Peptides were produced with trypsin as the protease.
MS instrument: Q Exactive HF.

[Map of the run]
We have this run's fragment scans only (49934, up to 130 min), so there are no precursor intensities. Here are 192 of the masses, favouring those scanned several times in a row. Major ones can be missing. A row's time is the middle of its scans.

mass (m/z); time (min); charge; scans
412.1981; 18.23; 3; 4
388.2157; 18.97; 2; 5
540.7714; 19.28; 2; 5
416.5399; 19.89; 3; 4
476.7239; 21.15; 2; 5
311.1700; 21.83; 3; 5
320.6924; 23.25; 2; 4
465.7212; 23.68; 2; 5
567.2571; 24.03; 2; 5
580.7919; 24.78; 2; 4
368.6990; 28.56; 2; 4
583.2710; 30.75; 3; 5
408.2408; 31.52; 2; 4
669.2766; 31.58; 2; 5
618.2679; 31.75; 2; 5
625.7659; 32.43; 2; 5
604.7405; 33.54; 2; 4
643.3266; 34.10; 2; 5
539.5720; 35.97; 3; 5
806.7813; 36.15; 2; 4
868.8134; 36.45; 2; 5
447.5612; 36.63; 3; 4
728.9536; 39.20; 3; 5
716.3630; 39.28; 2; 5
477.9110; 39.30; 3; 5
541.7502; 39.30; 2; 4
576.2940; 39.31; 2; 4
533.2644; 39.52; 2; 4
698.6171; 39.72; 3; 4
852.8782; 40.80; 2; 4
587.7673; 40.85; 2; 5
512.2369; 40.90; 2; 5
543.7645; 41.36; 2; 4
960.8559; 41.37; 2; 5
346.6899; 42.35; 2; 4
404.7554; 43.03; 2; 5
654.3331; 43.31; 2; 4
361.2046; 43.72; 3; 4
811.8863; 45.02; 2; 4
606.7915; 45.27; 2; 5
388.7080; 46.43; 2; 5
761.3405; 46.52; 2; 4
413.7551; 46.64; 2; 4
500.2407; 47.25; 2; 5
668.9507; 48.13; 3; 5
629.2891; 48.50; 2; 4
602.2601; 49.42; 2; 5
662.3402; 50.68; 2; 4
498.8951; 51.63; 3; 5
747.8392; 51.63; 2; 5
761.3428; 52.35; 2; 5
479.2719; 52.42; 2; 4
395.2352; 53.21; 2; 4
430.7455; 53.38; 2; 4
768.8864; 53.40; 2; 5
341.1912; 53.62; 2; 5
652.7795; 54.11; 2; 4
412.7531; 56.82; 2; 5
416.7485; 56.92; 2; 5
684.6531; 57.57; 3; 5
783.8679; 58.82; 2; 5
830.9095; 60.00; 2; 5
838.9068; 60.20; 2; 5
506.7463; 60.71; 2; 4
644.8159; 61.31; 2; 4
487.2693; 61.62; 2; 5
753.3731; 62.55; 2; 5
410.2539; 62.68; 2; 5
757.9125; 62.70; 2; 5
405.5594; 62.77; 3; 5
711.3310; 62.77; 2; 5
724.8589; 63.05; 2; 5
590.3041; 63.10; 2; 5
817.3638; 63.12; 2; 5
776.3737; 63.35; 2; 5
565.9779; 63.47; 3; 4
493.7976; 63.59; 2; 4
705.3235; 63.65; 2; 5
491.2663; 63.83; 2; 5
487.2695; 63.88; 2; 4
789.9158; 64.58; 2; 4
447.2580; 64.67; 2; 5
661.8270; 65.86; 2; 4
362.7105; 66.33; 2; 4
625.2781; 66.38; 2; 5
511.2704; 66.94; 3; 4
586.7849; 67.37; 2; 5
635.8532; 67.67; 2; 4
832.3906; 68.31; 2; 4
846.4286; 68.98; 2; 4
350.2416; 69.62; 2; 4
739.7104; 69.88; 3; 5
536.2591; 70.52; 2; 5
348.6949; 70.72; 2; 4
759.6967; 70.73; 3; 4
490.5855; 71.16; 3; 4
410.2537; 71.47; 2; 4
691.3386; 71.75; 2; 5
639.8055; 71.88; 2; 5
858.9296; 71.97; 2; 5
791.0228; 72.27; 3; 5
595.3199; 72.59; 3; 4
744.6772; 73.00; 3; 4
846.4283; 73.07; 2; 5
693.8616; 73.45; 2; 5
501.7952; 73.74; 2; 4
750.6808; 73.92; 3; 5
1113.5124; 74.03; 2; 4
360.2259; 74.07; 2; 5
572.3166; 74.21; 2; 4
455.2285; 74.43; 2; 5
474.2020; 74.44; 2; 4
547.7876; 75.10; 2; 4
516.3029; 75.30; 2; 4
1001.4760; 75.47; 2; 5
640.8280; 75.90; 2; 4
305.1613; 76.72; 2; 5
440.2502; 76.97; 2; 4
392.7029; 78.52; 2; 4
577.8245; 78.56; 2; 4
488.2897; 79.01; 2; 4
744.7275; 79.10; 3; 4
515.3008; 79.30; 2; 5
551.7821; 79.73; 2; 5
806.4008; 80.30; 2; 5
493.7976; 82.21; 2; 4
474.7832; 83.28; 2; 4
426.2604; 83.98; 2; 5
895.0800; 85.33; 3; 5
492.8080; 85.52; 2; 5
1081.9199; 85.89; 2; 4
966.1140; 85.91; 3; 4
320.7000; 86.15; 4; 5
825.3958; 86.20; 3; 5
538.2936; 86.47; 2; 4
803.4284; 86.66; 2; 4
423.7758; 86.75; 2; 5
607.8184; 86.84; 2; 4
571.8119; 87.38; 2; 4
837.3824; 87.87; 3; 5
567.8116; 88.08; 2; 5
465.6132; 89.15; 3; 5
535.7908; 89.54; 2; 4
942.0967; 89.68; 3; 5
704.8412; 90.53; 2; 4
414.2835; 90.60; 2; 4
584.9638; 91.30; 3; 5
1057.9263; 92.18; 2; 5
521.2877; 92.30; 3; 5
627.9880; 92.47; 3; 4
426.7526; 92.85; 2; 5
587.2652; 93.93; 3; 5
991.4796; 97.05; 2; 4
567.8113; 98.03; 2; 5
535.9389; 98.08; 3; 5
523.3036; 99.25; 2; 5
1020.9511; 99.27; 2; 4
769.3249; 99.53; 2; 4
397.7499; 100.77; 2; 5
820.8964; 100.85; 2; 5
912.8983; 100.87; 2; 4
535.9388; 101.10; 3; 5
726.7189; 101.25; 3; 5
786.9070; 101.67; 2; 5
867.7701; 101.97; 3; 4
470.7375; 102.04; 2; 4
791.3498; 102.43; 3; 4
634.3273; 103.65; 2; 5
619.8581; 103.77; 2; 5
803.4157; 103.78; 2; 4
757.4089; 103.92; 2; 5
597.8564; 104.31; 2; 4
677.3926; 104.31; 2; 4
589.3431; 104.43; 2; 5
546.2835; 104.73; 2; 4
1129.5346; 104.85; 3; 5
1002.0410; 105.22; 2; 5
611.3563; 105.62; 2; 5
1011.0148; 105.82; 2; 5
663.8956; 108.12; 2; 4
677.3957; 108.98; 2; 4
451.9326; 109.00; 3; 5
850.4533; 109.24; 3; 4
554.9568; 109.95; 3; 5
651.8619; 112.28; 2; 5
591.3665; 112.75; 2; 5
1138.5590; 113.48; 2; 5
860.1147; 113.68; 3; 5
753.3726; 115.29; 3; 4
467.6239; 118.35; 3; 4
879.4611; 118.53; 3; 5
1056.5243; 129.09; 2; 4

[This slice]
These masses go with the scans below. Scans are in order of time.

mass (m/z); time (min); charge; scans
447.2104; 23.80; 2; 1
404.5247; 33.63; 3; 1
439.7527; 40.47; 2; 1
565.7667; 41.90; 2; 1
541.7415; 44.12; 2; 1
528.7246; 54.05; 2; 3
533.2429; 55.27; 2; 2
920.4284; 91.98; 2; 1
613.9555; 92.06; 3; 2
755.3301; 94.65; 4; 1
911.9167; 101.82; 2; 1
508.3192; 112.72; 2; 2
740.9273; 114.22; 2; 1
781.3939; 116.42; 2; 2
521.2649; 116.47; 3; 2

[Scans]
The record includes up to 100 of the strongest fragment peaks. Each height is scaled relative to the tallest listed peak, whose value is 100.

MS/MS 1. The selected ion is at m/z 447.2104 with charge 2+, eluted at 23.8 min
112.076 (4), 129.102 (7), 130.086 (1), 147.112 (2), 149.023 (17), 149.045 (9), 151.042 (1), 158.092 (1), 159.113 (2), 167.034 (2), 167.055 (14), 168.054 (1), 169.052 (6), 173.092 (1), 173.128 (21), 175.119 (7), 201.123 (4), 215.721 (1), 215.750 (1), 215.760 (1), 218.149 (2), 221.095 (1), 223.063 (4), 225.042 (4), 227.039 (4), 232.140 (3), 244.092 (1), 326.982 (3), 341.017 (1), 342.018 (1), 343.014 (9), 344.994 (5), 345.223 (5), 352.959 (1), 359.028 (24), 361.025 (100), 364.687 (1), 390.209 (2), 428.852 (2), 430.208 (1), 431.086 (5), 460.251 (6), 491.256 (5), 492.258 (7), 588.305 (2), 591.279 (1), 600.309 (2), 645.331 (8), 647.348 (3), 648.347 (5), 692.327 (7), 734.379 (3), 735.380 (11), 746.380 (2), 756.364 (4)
Peak identities: 645.33 y_6, 175.12 y_1, 460.25 y_4, 345.22 y_3, 232.14 y_2, 588.31 y_5, 746.38 y_7, 221.10 a_2, 364.69 y_7-H2O^2, 158.09 y_1-NH3
Best match: M(+15.99)TGQDIGR
Reliability: 90%
Could also be: none

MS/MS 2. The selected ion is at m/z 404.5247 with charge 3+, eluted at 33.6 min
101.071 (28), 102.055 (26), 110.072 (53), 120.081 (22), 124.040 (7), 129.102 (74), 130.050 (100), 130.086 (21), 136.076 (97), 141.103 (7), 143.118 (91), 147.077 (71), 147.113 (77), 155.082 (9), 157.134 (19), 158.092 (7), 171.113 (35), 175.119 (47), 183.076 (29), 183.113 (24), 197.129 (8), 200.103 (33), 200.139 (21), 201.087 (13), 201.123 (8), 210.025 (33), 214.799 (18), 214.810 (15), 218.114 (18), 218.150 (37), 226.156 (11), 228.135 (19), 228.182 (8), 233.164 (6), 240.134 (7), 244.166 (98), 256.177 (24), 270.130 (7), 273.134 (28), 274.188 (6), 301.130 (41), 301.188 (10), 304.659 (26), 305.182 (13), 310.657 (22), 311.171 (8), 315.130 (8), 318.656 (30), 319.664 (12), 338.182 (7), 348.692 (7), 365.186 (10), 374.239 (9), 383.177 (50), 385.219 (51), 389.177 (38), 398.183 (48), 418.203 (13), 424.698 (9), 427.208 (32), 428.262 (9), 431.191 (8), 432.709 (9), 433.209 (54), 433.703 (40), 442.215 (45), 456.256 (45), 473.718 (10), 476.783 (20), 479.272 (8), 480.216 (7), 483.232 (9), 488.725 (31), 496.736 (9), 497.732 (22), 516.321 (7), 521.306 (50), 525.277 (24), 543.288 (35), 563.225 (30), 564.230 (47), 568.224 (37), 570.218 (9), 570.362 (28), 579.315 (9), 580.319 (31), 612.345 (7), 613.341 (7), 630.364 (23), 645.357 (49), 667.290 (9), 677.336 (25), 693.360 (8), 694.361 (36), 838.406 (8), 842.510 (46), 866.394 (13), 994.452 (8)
Peak identities: 130.05 y_1-NH3, 147.08 y_1, 385.22 b_3, 398.18 b_7^2, 456.26 b_4, 433.70 b_8^2, 389.18 b_7-H2O^2, 543.29 b_5, 200.10 y_2-H2O, 488.73 b_9-H2O^2, 101.07 immonium Q, 102.06 immonium E, 525.28 b_5-H2O, 256.18 b_2, 120.08 b_2-NH3^2, 497.73 b_9^2, 218.11 y_2, 866.39 b_8, 201.09 y_2-NH3, 428.26 a_4, 424.70 b_8-H2O^2, 994.45 b_9, 838.41 a_8, 228.18 a_2
Best match: RVEASVEAQAQ and an aluminium ion in place of three protons (+23.958 Da), position not fixed by the fragments
Reliability: 90%
Could also be: none

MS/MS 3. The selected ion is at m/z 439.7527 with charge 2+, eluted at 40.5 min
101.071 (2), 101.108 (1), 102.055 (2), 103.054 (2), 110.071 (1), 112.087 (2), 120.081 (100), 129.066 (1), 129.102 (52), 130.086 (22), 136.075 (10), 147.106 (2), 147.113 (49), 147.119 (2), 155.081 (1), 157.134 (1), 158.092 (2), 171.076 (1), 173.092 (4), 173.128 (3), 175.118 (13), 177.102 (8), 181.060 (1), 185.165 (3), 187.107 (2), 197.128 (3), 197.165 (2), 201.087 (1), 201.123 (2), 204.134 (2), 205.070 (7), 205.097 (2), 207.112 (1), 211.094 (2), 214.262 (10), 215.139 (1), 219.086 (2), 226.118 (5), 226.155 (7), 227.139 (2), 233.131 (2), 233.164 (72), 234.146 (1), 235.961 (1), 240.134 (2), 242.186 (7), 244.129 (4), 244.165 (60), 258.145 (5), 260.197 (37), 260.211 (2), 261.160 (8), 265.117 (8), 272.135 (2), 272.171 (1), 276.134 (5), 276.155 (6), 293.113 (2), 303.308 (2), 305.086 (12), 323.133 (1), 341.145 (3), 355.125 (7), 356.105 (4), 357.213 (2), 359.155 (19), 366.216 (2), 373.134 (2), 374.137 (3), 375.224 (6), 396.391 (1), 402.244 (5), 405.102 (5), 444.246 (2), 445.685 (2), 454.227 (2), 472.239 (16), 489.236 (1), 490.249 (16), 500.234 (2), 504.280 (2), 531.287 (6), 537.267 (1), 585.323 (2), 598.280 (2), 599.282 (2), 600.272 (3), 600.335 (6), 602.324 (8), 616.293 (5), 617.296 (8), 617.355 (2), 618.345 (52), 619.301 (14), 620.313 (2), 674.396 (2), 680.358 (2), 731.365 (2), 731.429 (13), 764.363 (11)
Peak identities: 120.08 immonium F, 233.16 a_2, 129.10 y_1-H2O, 618.35 y_5, 147.11 y_1, 260.20 y_2, 130.09 y_1-NH3, 359.16 KDD internal, 472.24 y_4-H2O, 490.25 y_4, 619.30 b_5, 731.43 y_6, 261.16 b_2, 242.19 y_2-H2O, 600.34 y_5-H2O, 375.22 y_3, 244.13 b_4-NH3^2, 504.28 b_4, 366.22 y_6^2, 357.21 y_3-H2O, 101.11 immonium K
Best match: FIKDDLK
Reliability: 99%
Could also be: none

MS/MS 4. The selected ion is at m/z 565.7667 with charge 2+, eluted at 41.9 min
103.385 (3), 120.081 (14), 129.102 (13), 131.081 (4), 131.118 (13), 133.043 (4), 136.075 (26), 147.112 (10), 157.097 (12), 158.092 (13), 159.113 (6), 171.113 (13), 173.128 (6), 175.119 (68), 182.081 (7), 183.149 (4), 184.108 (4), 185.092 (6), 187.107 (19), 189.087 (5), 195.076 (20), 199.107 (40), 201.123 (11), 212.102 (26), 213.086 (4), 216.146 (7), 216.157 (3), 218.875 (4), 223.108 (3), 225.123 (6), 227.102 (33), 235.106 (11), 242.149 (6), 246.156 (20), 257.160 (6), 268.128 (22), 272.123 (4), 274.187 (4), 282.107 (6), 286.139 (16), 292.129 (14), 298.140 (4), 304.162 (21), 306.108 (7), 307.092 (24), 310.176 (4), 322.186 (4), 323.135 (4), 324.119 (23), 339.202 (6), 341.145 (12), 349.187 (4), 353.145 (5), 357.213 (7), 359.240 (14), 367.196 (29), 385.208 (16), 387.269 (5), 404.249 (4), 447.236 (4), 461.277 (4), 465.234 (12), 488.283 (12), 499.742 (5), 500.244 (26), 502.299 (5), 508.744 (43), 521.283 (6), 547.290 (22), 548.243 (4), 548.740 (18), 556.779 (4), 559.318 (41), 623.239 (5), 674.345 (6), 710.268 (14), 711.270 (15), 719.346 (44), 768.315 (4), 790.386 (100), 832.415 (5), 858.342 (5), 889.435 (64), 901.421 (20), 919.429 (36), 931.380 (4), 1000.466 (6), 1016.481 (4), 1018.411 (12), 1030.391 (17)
Peak identities: 790.39 y_7, 175.12 y_1, 719.35 y_6, 508.74 y_9^2, 559.32 y_5, 199.11 PE-CO internal, 919.43 y_8, 227.10 PE internal, 212.10 b_2, 324.12 b_3-NH3, 195.08 b_2-NH3, 246.16 y_2, 901.42 y_8-H2O, 385.21 AELA internal, 359.24 y_3, 158.09 y_1-NH3, 341.15 b_3, 488.28 y_4, 499.74 y_9-H2O^2, 184.11 a_2, 1016.48 y_9, 298.14 PEA internal, 133.04 immonium C(cam), 323.14 b_3-H2O
Best match: NPEAC(+57.02)AELAR
Reliability: 99%
Could also be: none

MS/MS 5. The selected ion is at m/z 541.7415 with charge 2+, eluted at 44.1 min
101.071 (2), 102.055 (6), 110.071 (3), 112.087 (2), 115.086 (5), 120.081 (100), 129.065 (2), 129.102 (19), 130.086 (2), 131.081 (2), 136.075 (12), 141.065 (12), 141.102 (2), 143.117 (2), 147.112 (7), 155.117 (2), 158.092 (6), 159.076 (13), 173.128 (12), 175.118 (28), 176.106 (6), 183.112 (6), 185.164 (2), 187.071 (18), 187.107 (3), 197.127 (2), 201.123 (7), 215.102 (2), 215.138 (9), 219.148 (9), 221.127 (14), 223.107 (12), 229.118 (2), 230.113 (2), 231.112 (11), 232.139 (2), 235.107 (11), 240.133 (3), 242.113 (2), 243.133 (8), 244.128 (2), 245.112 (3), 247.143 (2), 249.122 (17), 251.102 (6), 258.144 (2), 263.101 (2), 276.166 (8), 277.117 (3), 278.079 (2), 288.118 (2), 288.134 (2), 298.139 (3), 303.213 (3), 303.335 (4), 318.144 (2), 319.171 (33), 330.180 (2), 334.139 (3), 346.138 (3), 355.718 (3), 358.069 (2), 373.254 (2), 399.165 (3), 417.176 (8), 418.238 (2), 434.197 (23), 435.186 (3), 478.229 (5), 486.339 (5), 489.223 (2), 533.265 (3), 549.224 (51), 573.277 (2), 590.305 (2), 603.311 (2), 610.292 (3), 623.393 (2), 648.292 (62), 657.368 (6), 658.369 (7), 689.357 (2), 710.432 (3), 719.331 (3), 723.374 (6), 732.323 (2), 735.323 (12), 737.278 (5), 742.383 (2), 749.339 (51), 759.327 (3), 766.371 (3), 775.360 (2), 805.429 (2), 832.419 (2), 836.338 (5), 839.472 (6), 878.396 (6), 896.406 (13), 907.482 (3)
Peak identities: 120.08 immonium F, 648.29 y_6, 549.22 y_5, 749.34 y_7, 319.17 y_3, 175.12 y_1, 434.20 y_4, 187.07 b_2, 249.12 FT internal, 221.13 FT-CO internal, 159.08 a_2, 896.41 y_8, 173.13 TV-CO internal, 231.11 FT-H2O internal, 235.11 N(+0.98)F-CO internal, 417.18 b_4-H2O, 201.12 TV internal, 183.11 TV-H2O internal, 158.09 y_1-NH3, 878.40 y_8-H2O, 334.14 b_3, 435.19 b_4, 187.11 VD-CO internal, 232.14 y_2, 263.10 N(+0.98)F internal, 215.10 VD internal, 112.09 immonium R-NH3
Best match: AN(+0.98)FTVDDSGR
Reliability: 98%
Could also be: none

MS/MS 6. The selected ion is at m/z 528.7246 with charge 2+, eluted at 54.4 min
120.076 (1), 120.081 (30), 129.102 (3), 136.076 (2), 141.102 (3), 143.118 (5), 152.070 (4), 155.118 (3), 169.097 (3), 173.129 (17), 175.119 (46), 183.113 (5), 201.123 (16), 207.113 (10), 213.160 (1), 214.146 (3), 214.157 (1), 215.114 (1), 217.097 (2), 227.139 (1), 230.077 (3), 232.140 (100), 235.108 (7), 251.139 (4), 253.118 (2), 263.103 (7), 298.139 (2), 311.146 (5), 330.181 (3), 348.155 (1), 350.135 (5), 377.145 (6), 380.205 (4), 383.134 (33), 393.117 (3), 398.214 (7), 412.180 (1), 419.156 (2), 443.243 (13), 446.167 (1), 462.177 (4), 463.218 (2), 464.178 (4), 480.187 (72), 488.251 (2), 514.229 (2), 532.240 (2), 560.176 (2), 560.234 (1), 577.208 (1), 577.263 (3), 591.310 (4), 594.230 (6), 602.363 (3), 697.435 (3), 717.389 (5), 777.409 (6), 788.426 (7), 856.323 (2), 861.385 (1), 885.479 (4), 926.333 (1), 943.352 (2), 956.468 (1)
Peak identities: 232.14 y_2, 480.19 y_4, 175.12 y_1, 383.13 y_3, 120.08 immonium F, 173.13 a_2, 201.12 b_2, 207.11 SF-CO internal, 235.11 SF internal, 263.10 FD internal, 377.15 FDN internal, 594.23 y_5, 350.14 SFD internal, 183.11 b_2-H2O, 464.18 SFDN internal, 462.18 y_4-H2O, 330.18 b_3-H2O, 577.26 b_5, 230.08 DN internal, 463.22 b_4, 217.10 SF-H2O internal, 943.35 y_8, 856.32 y_7, 215.11 y_2-NH3, 926.33 y_8-NH3, 577.21 y_5-NH3, 560.23 b_5-NH3
Best match: ISFDNPC(+47.98)GR
Reliability: 90%
Could also be: none

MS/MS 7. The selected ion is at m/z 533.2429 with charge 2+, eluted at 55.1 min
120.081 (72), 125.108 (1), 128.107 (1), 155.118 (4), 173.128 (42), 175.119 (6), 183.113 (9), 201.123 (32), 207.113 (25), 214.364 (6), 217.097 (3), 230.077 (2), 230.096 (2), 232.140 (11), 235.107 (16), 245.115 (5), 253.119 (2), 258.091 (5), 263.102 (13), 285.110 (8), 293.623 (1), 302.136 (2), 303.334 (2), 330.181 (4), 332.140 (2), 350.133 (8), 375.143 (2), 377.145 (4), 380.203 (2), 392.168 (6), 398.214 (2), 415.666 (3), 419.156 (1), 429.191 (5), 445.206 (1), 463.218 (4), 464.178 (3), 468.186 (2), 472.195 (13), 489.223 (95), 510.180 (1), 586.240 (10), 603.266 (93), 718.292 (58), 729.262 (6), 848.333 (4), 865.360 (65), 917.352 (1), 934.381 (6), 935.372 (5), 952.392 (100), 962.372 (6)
Relative to scan 6, this peptide measures about 9.04 Da heavier. The peaks in common include scan 6's b_2, b_4, y_1 and y_2. Shifted by that mass: that scan's y_3 to 392.17, y_4 to 489.22, y_5 to 603.27, y_7 to 865.36, y_8 to 952.39.
Peak identities: 952.39 y_8, 489.22 y_4, 603.27 y_5, 120.08 immonium F, 865.36 y_7, 718.29 y_6, 173.13 a_2, 201.12 b_2, 207.11 SF-CO internal, 235.11 SF internal, 263.10 FD internal, 472.20 y_4-NH3, 232.14 y_2, 586.24 y_5-NH3, 183.11 b_2-H2O, 350.13 SFD internal, 392.17 y_3, 175.12 y_1, 934.38 y_8-H2O, 258.09 PC(+57.02) internal, 935.37 y_8-NH3, 245.12 y_4^2, 377.15 FDN internal, 330.18 b_3-H2O, 463.22 b_4, 848.33 y_7-NH3, 464.18 SFDN internal, 217.10 SF-H2O internal, 302.14 y_5^2, 230.08 DN internal, 230.10 PC(+57.02)-CO internal, 375.14 y_3-NH3, 468.19 y_8-NH3^2, 445.21 b_4-H2O, 293.62 y_5-NH3^2
Best match: ISFDNPC(+57.02)GR
Reliability: 99%
Could also be: none

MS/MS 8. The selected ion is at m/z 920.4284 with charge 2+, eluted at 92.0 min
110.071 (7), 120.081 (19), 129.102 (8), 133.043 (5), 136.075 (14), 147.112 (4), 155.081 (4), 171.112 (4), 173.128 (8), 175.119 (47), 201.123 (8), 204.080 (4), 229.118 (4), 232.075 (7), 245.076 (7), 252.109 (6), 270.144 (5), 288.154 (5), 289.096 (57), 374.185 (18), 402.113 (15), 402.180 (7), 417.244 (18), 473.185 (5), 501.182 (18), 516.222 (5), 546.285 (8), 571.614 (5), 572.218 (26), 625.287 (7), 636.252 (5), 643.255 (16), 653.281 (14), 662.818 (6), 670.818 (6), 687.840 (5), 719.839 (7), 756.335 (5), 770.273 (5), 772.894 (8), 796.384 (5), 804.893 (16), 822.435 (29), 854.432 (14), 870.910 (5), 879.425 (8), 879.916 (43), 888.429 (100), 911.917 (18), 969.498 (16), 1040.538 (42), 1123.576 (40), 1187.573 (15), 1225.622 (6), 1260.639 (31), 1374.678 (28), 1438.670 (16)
Peak identities: 888.43 precursor-CH4SO^2, 289.10 b_3, 175.12 y_1, 1040.54 y_8, 1123.58 y_9-CH4SO, 1260.64 y_10-CH4SO, 822.44 y_6, 1374.68 y_11-CH4SO, 120.08 immonium F, 374.19 a_4, 911.92 precursor-NH3^2, 417.24 y_3, 1438.67 y_11, 969.50 y_7, 804.89 y_13^2, 1187.57 y_9, 653.28 b_6, 136.08 immonium Y, 546.29 y_4, 772.89 y_13-CH4SO^2, 625.29 a_6, 402.18 b_4, 232.08 b_2, 719.84 y_11^2, 110.07 immonium H, 662.82 y_10^2, 252.11 NH internal, 687.84 y_11-CH4SO^2, 796.38 y_13-NH3^2, 636.25 b_6-NH3, 516.22 b_5, 133.04 a_1, 171.11 GI internal, 204.08 a_2
Best match: C(+57.02)AGINHM(+15.99)AFYLELER
Reliability: 99%
Could also be: none

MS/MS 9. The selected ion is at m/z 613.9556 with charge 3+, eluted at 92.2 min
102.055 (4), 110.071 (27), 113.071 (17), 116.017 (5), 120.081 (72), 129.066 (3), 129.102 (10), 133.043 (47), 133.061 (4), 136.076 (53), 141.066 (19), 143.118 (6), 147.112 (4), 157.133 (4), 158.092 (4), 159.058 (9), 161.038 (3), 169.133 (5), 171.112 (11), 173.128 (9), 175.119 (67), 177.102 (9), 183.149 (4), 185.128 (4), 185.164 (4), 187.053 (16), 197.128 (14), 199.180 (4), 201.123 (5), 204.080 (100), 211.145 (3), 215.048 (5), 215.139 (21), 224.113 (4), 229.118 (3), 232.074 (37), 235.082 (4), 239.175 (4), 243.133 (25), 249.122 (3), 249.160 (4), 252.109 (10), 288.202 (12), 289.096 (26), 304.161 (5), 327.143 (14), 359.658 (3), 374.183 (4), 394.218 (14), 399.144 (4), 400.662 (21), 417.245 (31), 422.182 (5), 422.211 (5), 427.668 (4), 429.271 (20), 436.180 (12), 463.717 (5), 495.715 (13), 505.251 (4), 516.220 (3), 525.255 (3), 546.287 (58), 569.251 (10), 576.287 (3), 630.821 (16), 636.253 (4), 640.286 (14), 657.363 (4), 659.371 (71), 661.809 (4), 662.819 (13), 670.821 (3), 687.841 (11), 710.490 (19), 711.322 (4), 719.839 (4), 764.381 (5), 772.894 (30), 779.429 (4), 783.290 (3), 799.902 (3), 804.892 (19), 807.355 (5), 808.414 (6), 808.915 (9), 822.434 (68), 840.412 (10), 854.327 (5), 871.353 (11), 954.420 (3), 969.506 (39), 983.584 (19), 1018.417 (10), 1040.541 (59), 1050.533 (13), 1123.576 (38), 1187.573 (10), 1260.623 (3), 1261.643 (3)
The same neutral mass as scan 8, at another charge and at about the same time. The peaks in common include that scan's y_4, y_6, y_7, y_8, y_9, y_10^2, y_11^2 and y_13^2.
Peak identities: 204.08 a_2, 120.08 immonium F, 659.37 y_5, 822.43 y_6, 175.12 y_1, 1040.54 y_8, 546.29 y_4, 136.08 immonium Y, 133.04 a_1, 969.51 y_7, 1123.58 y_9-CH4SO, 232.07 b_2, 417.25 y_3, 772.89 y_13-CH4SO^2, 110.07 immonium H, 289.10 b_3, 243.13 LE internal, 215.14 LE-CO internal, 400.66 b_7^2, 804.89 y_13^2, 630.82 y_10-CH4SO^2, 327.14 b_6^2, 662.82 y_10^2, 436.18 b_8^2, 687.84 y_11-CH4SO^2, 871.35 b_8, 171.11 GI internal, 1187.57 y_9, 1018.42 b_9, 840.41 y_14^2, 252.11 NH internal, 808.92 y_14-CH4SO^2 13C, 143.12 GI-CO internal, 808.41 y_14-CH4SO^2, 304.16 y_2, 422.21 GINH internal, 807.36 b_8-CH4SO, 854.33 b_8-NH3, 158.09 y_1-NH3, 719.84 y_11^2, 224.11 NH-CO internal, 711.32 y_11-NH3^2, 427.67 b_8-NH3^2, 399.14 NHM(+15.99) internal, 102.06 immonium E, 636.25 b_6-NH3, 954.42 b_9-CH4SO, 783.29 b_7-NH3, 129.07 AG internal, 516.22 b_5
Best match: C(+57.02)AGINHM(+15.99)AFYLELER
Reliability: 99%
Could also be: none

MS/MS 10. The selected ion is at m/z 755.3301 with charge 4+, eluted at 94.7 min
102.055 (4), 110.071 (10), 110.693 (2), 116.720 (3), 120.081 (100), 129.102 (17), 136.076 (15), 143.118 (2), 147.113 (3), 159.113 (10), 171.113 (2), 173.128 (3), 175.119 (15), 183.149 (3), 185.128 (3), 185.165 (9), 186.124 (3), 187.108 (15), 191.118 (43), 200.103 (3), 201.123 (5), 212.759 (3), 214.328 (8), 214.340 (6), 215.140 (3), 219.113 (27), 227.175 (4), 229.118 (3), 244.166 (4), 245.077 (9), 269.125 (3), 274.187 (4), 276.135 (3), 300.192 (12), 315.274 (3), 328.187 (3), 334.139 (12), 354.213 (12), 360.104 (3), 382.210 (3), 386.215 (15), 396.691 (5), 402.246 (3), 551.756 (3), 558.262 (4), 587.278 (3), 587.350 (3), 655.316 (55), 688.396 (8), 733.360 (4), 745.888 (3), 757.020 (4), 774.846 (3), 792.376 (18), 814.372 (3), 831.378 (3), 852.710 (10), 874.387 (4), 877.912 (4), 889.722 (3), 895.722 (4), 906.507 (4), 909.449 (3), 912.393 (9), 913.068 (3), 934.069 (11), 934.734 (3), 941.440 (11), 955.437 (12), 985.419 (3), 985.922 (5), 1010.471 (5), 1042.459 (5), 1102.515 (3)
Peak identities: 120.08 immonium F, 655.32 y_6, 191.12 a_2, 219.11 b_2, 792.38 y_7, 175.12 y_1, 386.22 y_3, 136.08 immonium Y, 334.14 b_3, 955.44 y_8, 110.07 immonium H, 245.08 DE internal, 396.69 y_7^2, 985.92 y_16^2 13C, 201.12 LD-CO internal, 102.06 immonium E, 558.26 y_5, 186.12 GK internal, 587.28 y_10^2, 1102.52 y_9, 985.42 y_16^2, 360.10 DED internal, 229.12 LD internal, 551.76 y_9^2
Best match: FADEDGDGKLDLEEYM(+15.99)AFYHPGDNPR with an M+1 precursor
Reliability: 90%
Could also be: none

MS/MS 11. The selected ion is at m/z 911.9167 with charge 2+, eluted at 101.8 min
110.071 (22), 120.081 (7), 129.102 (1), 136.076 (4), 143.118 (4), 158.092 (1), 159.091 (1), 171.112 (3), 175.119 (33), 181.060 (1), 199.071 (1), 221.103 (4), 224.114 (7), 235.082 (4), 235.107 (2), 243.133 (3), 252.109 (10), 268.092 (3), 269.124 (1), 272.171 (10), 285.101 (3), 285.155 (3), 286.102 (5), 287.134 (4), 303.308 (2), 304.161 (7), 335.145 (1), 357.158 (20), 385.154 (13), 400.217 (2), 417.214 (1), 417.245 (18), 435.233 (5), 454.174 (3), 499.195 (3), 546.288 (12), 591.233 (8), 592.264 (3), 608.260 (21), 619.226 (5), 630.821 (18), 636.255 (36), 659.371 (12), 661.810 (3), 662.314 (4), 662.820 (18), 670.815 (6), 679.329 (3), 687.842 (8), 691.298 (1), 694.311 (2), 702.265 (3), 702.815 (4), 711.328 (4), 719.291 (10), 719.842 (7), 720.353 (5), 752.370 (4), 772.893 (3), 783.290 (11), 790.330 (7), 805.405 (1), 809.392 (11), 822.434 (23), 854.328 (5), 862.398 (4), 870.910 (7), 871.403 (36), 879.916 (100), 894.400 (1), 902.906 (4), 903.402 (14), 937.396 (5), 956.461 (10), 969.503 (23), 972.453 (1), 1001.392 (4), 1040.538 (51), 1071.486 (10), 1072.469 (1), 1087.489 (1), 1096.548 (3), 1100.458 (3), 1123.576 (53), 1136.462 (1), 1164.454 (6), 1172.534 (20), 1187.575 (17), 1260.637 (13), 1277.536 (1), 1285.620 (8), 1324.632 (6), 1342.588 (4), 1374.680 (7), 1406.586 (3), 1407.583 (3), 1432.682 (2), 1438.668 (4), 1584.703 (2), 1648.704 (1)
Compared with scan 8, this peptide measures about 17.02 Da lighter. Shared peaks include that scan's y_4, y_6, y_7, y_8, y_9, y_10^2, y_11 and y_11^2. Moved by the same mass: that scan's b_4 to 385.15, b_5 to 499.20, b_6 to 636.26.
Peak identities: 879.92 precursor-CH4SO^2, 1123.58 y_9-CH4SO, 1040.54 y_8, 636.26 b_6, 175.12 y_1, 822.43 y_6, 969.50 y_7, 110.07 immonium H, 608.26 a_6, 357.16 a_4, 630.82 y_10-CH4SO^2, 417.25 y_3, 662.82 y_10^2, 1187.58 y_9, 903.40 precursor-NH3^2, 1260.64 y_10-CH4SO, 385.15 b_4, 659.37 y_5, 546.29 y_4, 783.29 b_7, 719.29 b_7-CH4SO, 252.11 NH internal, 687.84 y_11-CH4SO^2, 719.84 y_11^2, 304.16 y_2, 224.11 NH-CO internal, 1374.68 y_11-CH4SO, 790.33 b_8-CH4SO, 120.08 immonium F, 1324.63 y_10, 1164.45 b_10, 854.33 b_8, 619.23 b_6-NH3, 937.40 b_9-CH4SO, 136.08 immonium Y, 143.12 GI-CO internal, 1001.39 b_9, 1342.59 b_12-CH4SO, 1438.67 y_11, 902.91 precursor-H2O^2, 711.33 y_11-NH3^2, 287.13 y_2-NH3, 499.20 b_5, 285.16 GIN internal, 1407.58 b_12 13C, 1406.59 b_12, 243.13 LE internal, 285.10 HM(+15.99) internal, 1100.46 b_10-CH4SO, 171.11 GI internal, 400.22 y_3-NH3, 1584.70 b_14-CH4SO, 805.41 y_6-NH3, 1277.54 b_11, 1648.70 b_14, 158.09 y_1-NH3, 1136.46 a_10
Best match: C(+39.99)AGINHM(+15.99)AFYLELER
Reliability: 70%
Could also be: none

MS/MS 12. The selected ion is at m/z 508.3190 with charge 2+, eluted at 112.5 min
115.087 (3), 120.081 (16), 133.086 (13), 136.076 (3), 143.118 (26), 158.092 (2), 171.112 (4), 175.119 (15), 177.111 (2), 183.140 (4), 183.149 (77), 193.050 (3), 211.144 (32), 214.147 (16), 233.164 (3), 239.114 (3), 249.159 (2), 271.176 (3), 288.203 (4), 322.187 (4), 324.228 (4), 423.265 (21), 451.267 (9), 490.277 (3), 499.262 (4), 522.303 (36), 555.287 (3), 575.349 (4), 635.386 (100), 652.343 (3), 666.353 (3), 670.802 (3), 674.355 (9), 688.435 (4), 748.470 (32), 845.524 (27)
Peak identities: 635.39 y_5, 183.15 LP-CO internal, 522.30 y_4, 748.47 y_6, 211.14 LP internal, 845.52 y_7, 143.12 a_2, 423.27 y_7^2, 175.12 y_1, 451.27 y_3, 324.23 LPI internal, 171.11 b_2, 288.20 y_2, 136.08 immonium Y, 271.18 y_2-NH3, 158.09 y_1-NH3
Best match: GLPILAYLR
Reliability: 99%
Could also be: none

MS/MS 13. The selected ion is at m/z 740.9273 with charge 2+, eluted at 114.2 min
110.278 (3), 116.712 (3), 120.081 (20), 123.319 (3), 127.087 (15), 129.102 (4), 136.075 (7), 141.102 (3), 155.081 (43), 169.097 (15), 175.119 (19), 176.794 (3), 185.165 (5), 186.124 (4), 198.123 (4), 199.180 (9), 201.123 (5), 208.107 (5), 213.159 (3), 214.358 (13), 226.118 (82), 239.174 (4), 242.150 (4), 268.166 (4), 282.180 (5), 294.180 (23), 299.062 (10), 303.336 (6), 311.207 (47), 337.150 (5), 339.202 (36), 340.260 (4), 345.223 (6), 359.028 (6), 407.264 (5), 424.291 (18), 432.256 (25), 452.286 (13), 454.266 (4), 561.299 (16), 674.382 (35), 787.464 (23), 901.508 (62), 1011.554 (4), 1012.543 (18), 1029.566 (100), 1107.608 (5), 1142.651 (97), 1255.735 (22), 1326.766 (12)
Peak identities: 1029.57 y_9, 1142.65 y_10, 226.12 b_3, 901.51 y_8, 311.21 a_4, 155.08 b_2, 339.20 b_4, 674.38 y_6, 432.26 y_4, 787.46 y_7, 1255.74 y_11, 175.12 y_1, 424.29 a_5, 1012.54 y_9-NH3, 561.30 y_5, 127.09 a_2, 169.10 PA internal, 452.29 b_5, 1326.77 y_12, 345.22 y_3, 208.11 b_3-H2O, 282.18 PAL internal, 242.15 LQ internal, 198.12 a_3, 1011.55 y_9-H2O, 141.10 PA-CO internal
Best match: GPALLQNILESGLR
Reliability: 99%
Could also be: none

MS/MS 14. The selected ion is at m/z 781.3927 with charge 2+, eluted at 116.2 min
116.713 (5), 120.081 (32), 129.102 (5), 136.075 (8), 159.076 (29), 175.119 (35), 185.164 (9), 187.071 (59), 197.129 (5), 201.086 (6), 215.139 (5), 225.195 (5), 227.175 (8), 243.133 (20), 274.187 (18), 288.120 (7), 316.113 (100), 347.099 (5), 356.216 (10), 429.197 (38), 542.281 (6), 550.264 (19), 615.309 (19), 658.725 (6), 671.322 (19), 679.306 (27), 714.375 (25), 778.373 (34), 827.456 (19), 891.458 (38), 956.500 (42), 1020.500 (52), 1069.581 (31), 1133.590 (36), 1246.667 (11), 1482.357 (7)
Peak identities: 316.11 b_3, 187.07 b_2, 1020.50 y_8, 956.50 y_8-CH4SO, 429.20 b_4, 891.46 y_7, 1133.59 y_9, 175.12 y_1, 778.37 y_6, 1069.58 y_9-CH4SO, 159.08 a_2, 679.31 y_5, 714.38 y_6-CH4SO, 243.13 EL internal, 550.26 y_4, 827.46 y_7-CH4SO, 615.31 y_5-CH4SO, 671.32 b_6, 274.19 y_2, 1246.67 y_10, 356.22 ELL internal, 227.18 LL internal, 288.12 a_3, 542.28 b_5, 201.09 AE internal, 215.14 EL-CO internal
Best match: DAELLELVEM(+15.99)EVR
Reliability: 99%
Could also be: none

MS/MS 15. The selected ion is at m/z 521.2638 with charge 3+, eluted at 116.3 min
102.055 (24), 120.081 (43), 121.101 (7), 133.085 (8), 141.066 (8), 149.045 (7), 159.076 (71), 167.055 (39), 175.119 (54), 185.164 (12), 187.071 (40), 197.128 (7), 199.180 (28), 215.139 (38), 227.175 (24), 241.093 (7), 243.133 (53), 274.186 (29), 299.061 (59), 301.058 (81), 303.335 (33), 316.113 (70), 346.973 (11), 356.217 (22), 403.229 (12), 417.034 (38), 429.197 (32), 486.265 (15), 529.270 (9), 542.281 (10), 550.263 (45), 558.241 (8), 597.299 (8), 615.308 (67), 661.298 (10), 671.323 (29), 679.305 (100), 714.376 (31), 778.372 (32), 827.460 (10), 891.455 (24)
Same neutral mass as scan 14, at another charge and at about the same time. Recurring here: scan 14's b_5, b_6, y_1, y_2, y_4, y_5, y_6 and y_7.
Peak identities: 679.31 y_5, 159.08 a_2, 316.11 b_3, 615.31 y_5-CH4SO, 175.12 y_1, 243.13 EL internal, 550.26 y_4, 187.07 b_2, 215.14 EL-CO internal, 429.20 b_4, 778.37 y_6, 714.38 y_6-CH4SO, 671.32 b_6, 274.19 y_2, 199.18 LL-CO internal, 102.06 immonium E, 227.18 LL internal, 891.46 y_7, 356.22 ELL internal, 486.27 y_4-CH4SO, 403.23 y_3, 661.30 y_5-H2O, 542.28 b_5, 827.46 y_7-CH4SO
Best match: DAELLELVEM(+15.99)EVR
Reliability: 99%
Could also be: none

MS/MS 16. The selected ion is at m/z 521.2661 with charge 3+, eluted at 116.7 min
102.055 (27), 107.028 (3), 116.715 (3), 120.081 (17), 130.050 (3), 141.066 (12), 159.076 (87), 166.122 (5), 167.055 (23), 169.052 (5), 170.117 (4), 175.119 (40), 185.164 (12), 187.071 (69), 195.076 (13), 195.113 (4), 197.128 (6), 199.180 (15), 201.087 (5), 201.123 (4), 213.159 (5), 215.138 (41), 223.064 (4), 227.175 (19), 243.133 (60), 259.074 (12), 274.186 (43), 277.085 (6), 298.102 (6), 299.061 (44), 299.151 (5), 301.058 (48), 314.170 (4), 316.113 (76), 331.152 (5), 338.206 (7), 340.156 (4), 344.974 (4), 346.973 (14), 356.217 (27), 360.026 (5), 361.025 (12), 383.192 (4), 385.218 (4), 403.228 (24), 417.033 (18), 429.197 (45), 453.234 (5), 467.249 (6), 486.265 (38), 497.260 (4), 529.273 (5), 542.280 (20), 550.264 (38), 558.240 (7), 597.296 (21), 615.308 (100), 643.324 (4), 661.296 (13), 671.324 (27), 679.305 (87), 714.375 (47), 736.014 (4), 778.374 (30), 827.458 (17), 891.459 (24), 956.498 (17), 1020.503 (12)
The same neutral mass as scan 14, in a different charge state and at about the same time. Shared peaks include that scan's b_6, y_1, y_2, y_4, y_5, y_6, y_7 and y_8.
Peak identities: 615.31 y_5-CH4SO, 159.08 a_2, 679.31 y_5, 316.11 b_3, 187.07 b_2, 243.13 EL internal, 714.38 y_6-CH4SO, 429.20 b_4, 274.19 y_2, 215.14 EL-CO internal, 175.12 y_1, 486.27 y_4-CH4SO, 550.26 y_4, 778.37 y_6, 671.32 b_6, 102.06 immonium E, 356.22 ELL internal, 403.23 y_3, 891.46 y_7, 542.28 b_5, 227.18 LL internal, 956.50 y_8-CH4SO, 827.46 y_7-CH4SO, 199.18 LL-CO internal, 661.30 y_5-H2O, 185.16 LV-CO internal, 259.07 EM(+15.99)-H2O internal, 1020.50 y_8, 338.21 ELL-H2O internal, 298.10 b_3-H2O, 277.09 EM(+15.99) internal, 201.09 AE internal, 331.15 y_5-H2O^2, 213.16 LV internal, 314.17 AEL internal, 340.16 y_5^2, 643.32 a_6, 385.22 y_3-H2O
Best match: DAELLELVEM(+15.99)EVR
Reliability: 99%
Could also be: none

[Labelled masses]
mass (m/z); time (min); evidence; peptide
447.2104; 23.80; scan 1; M(+15.99)TGQDIGR
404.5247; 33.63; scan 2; RVEASVEAQAQ with an aluminium ion in place of three protons (+23.958 Da); the site is not settled
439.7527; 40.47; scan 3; FIKDDLK
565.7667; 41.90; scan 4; NPEAC(+57.02)AELAR
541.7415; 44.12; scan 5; AN(+0.98)FTVDDSGR
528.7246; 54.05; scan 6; ISFDNPC(+47.98)GR
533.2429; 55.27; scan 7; ISFDNPC(+57.02)GR
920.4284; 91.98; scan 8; C(+57.02)AGINHM(+15.99)AFYLELER
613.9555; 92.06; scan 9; C(+57.02)AGINHM(+15.99)AFYLELER
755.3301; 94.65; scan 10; FADEDGDGKLDLEEYM(+15.99)AFYHPGDNPR with an M+1 precursor
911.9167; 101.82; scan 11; C(+39.99)AGINHM(+15.99)AFYLELER (uncertain)
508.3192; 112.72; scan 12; GLPILAYLR
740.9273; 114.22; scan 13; GPALLQNILESGLR
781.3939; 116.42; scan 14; DAELLELVEM(+15.99)EVR
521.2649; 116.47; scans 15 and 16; DAELLELVEM(+15.99)EVR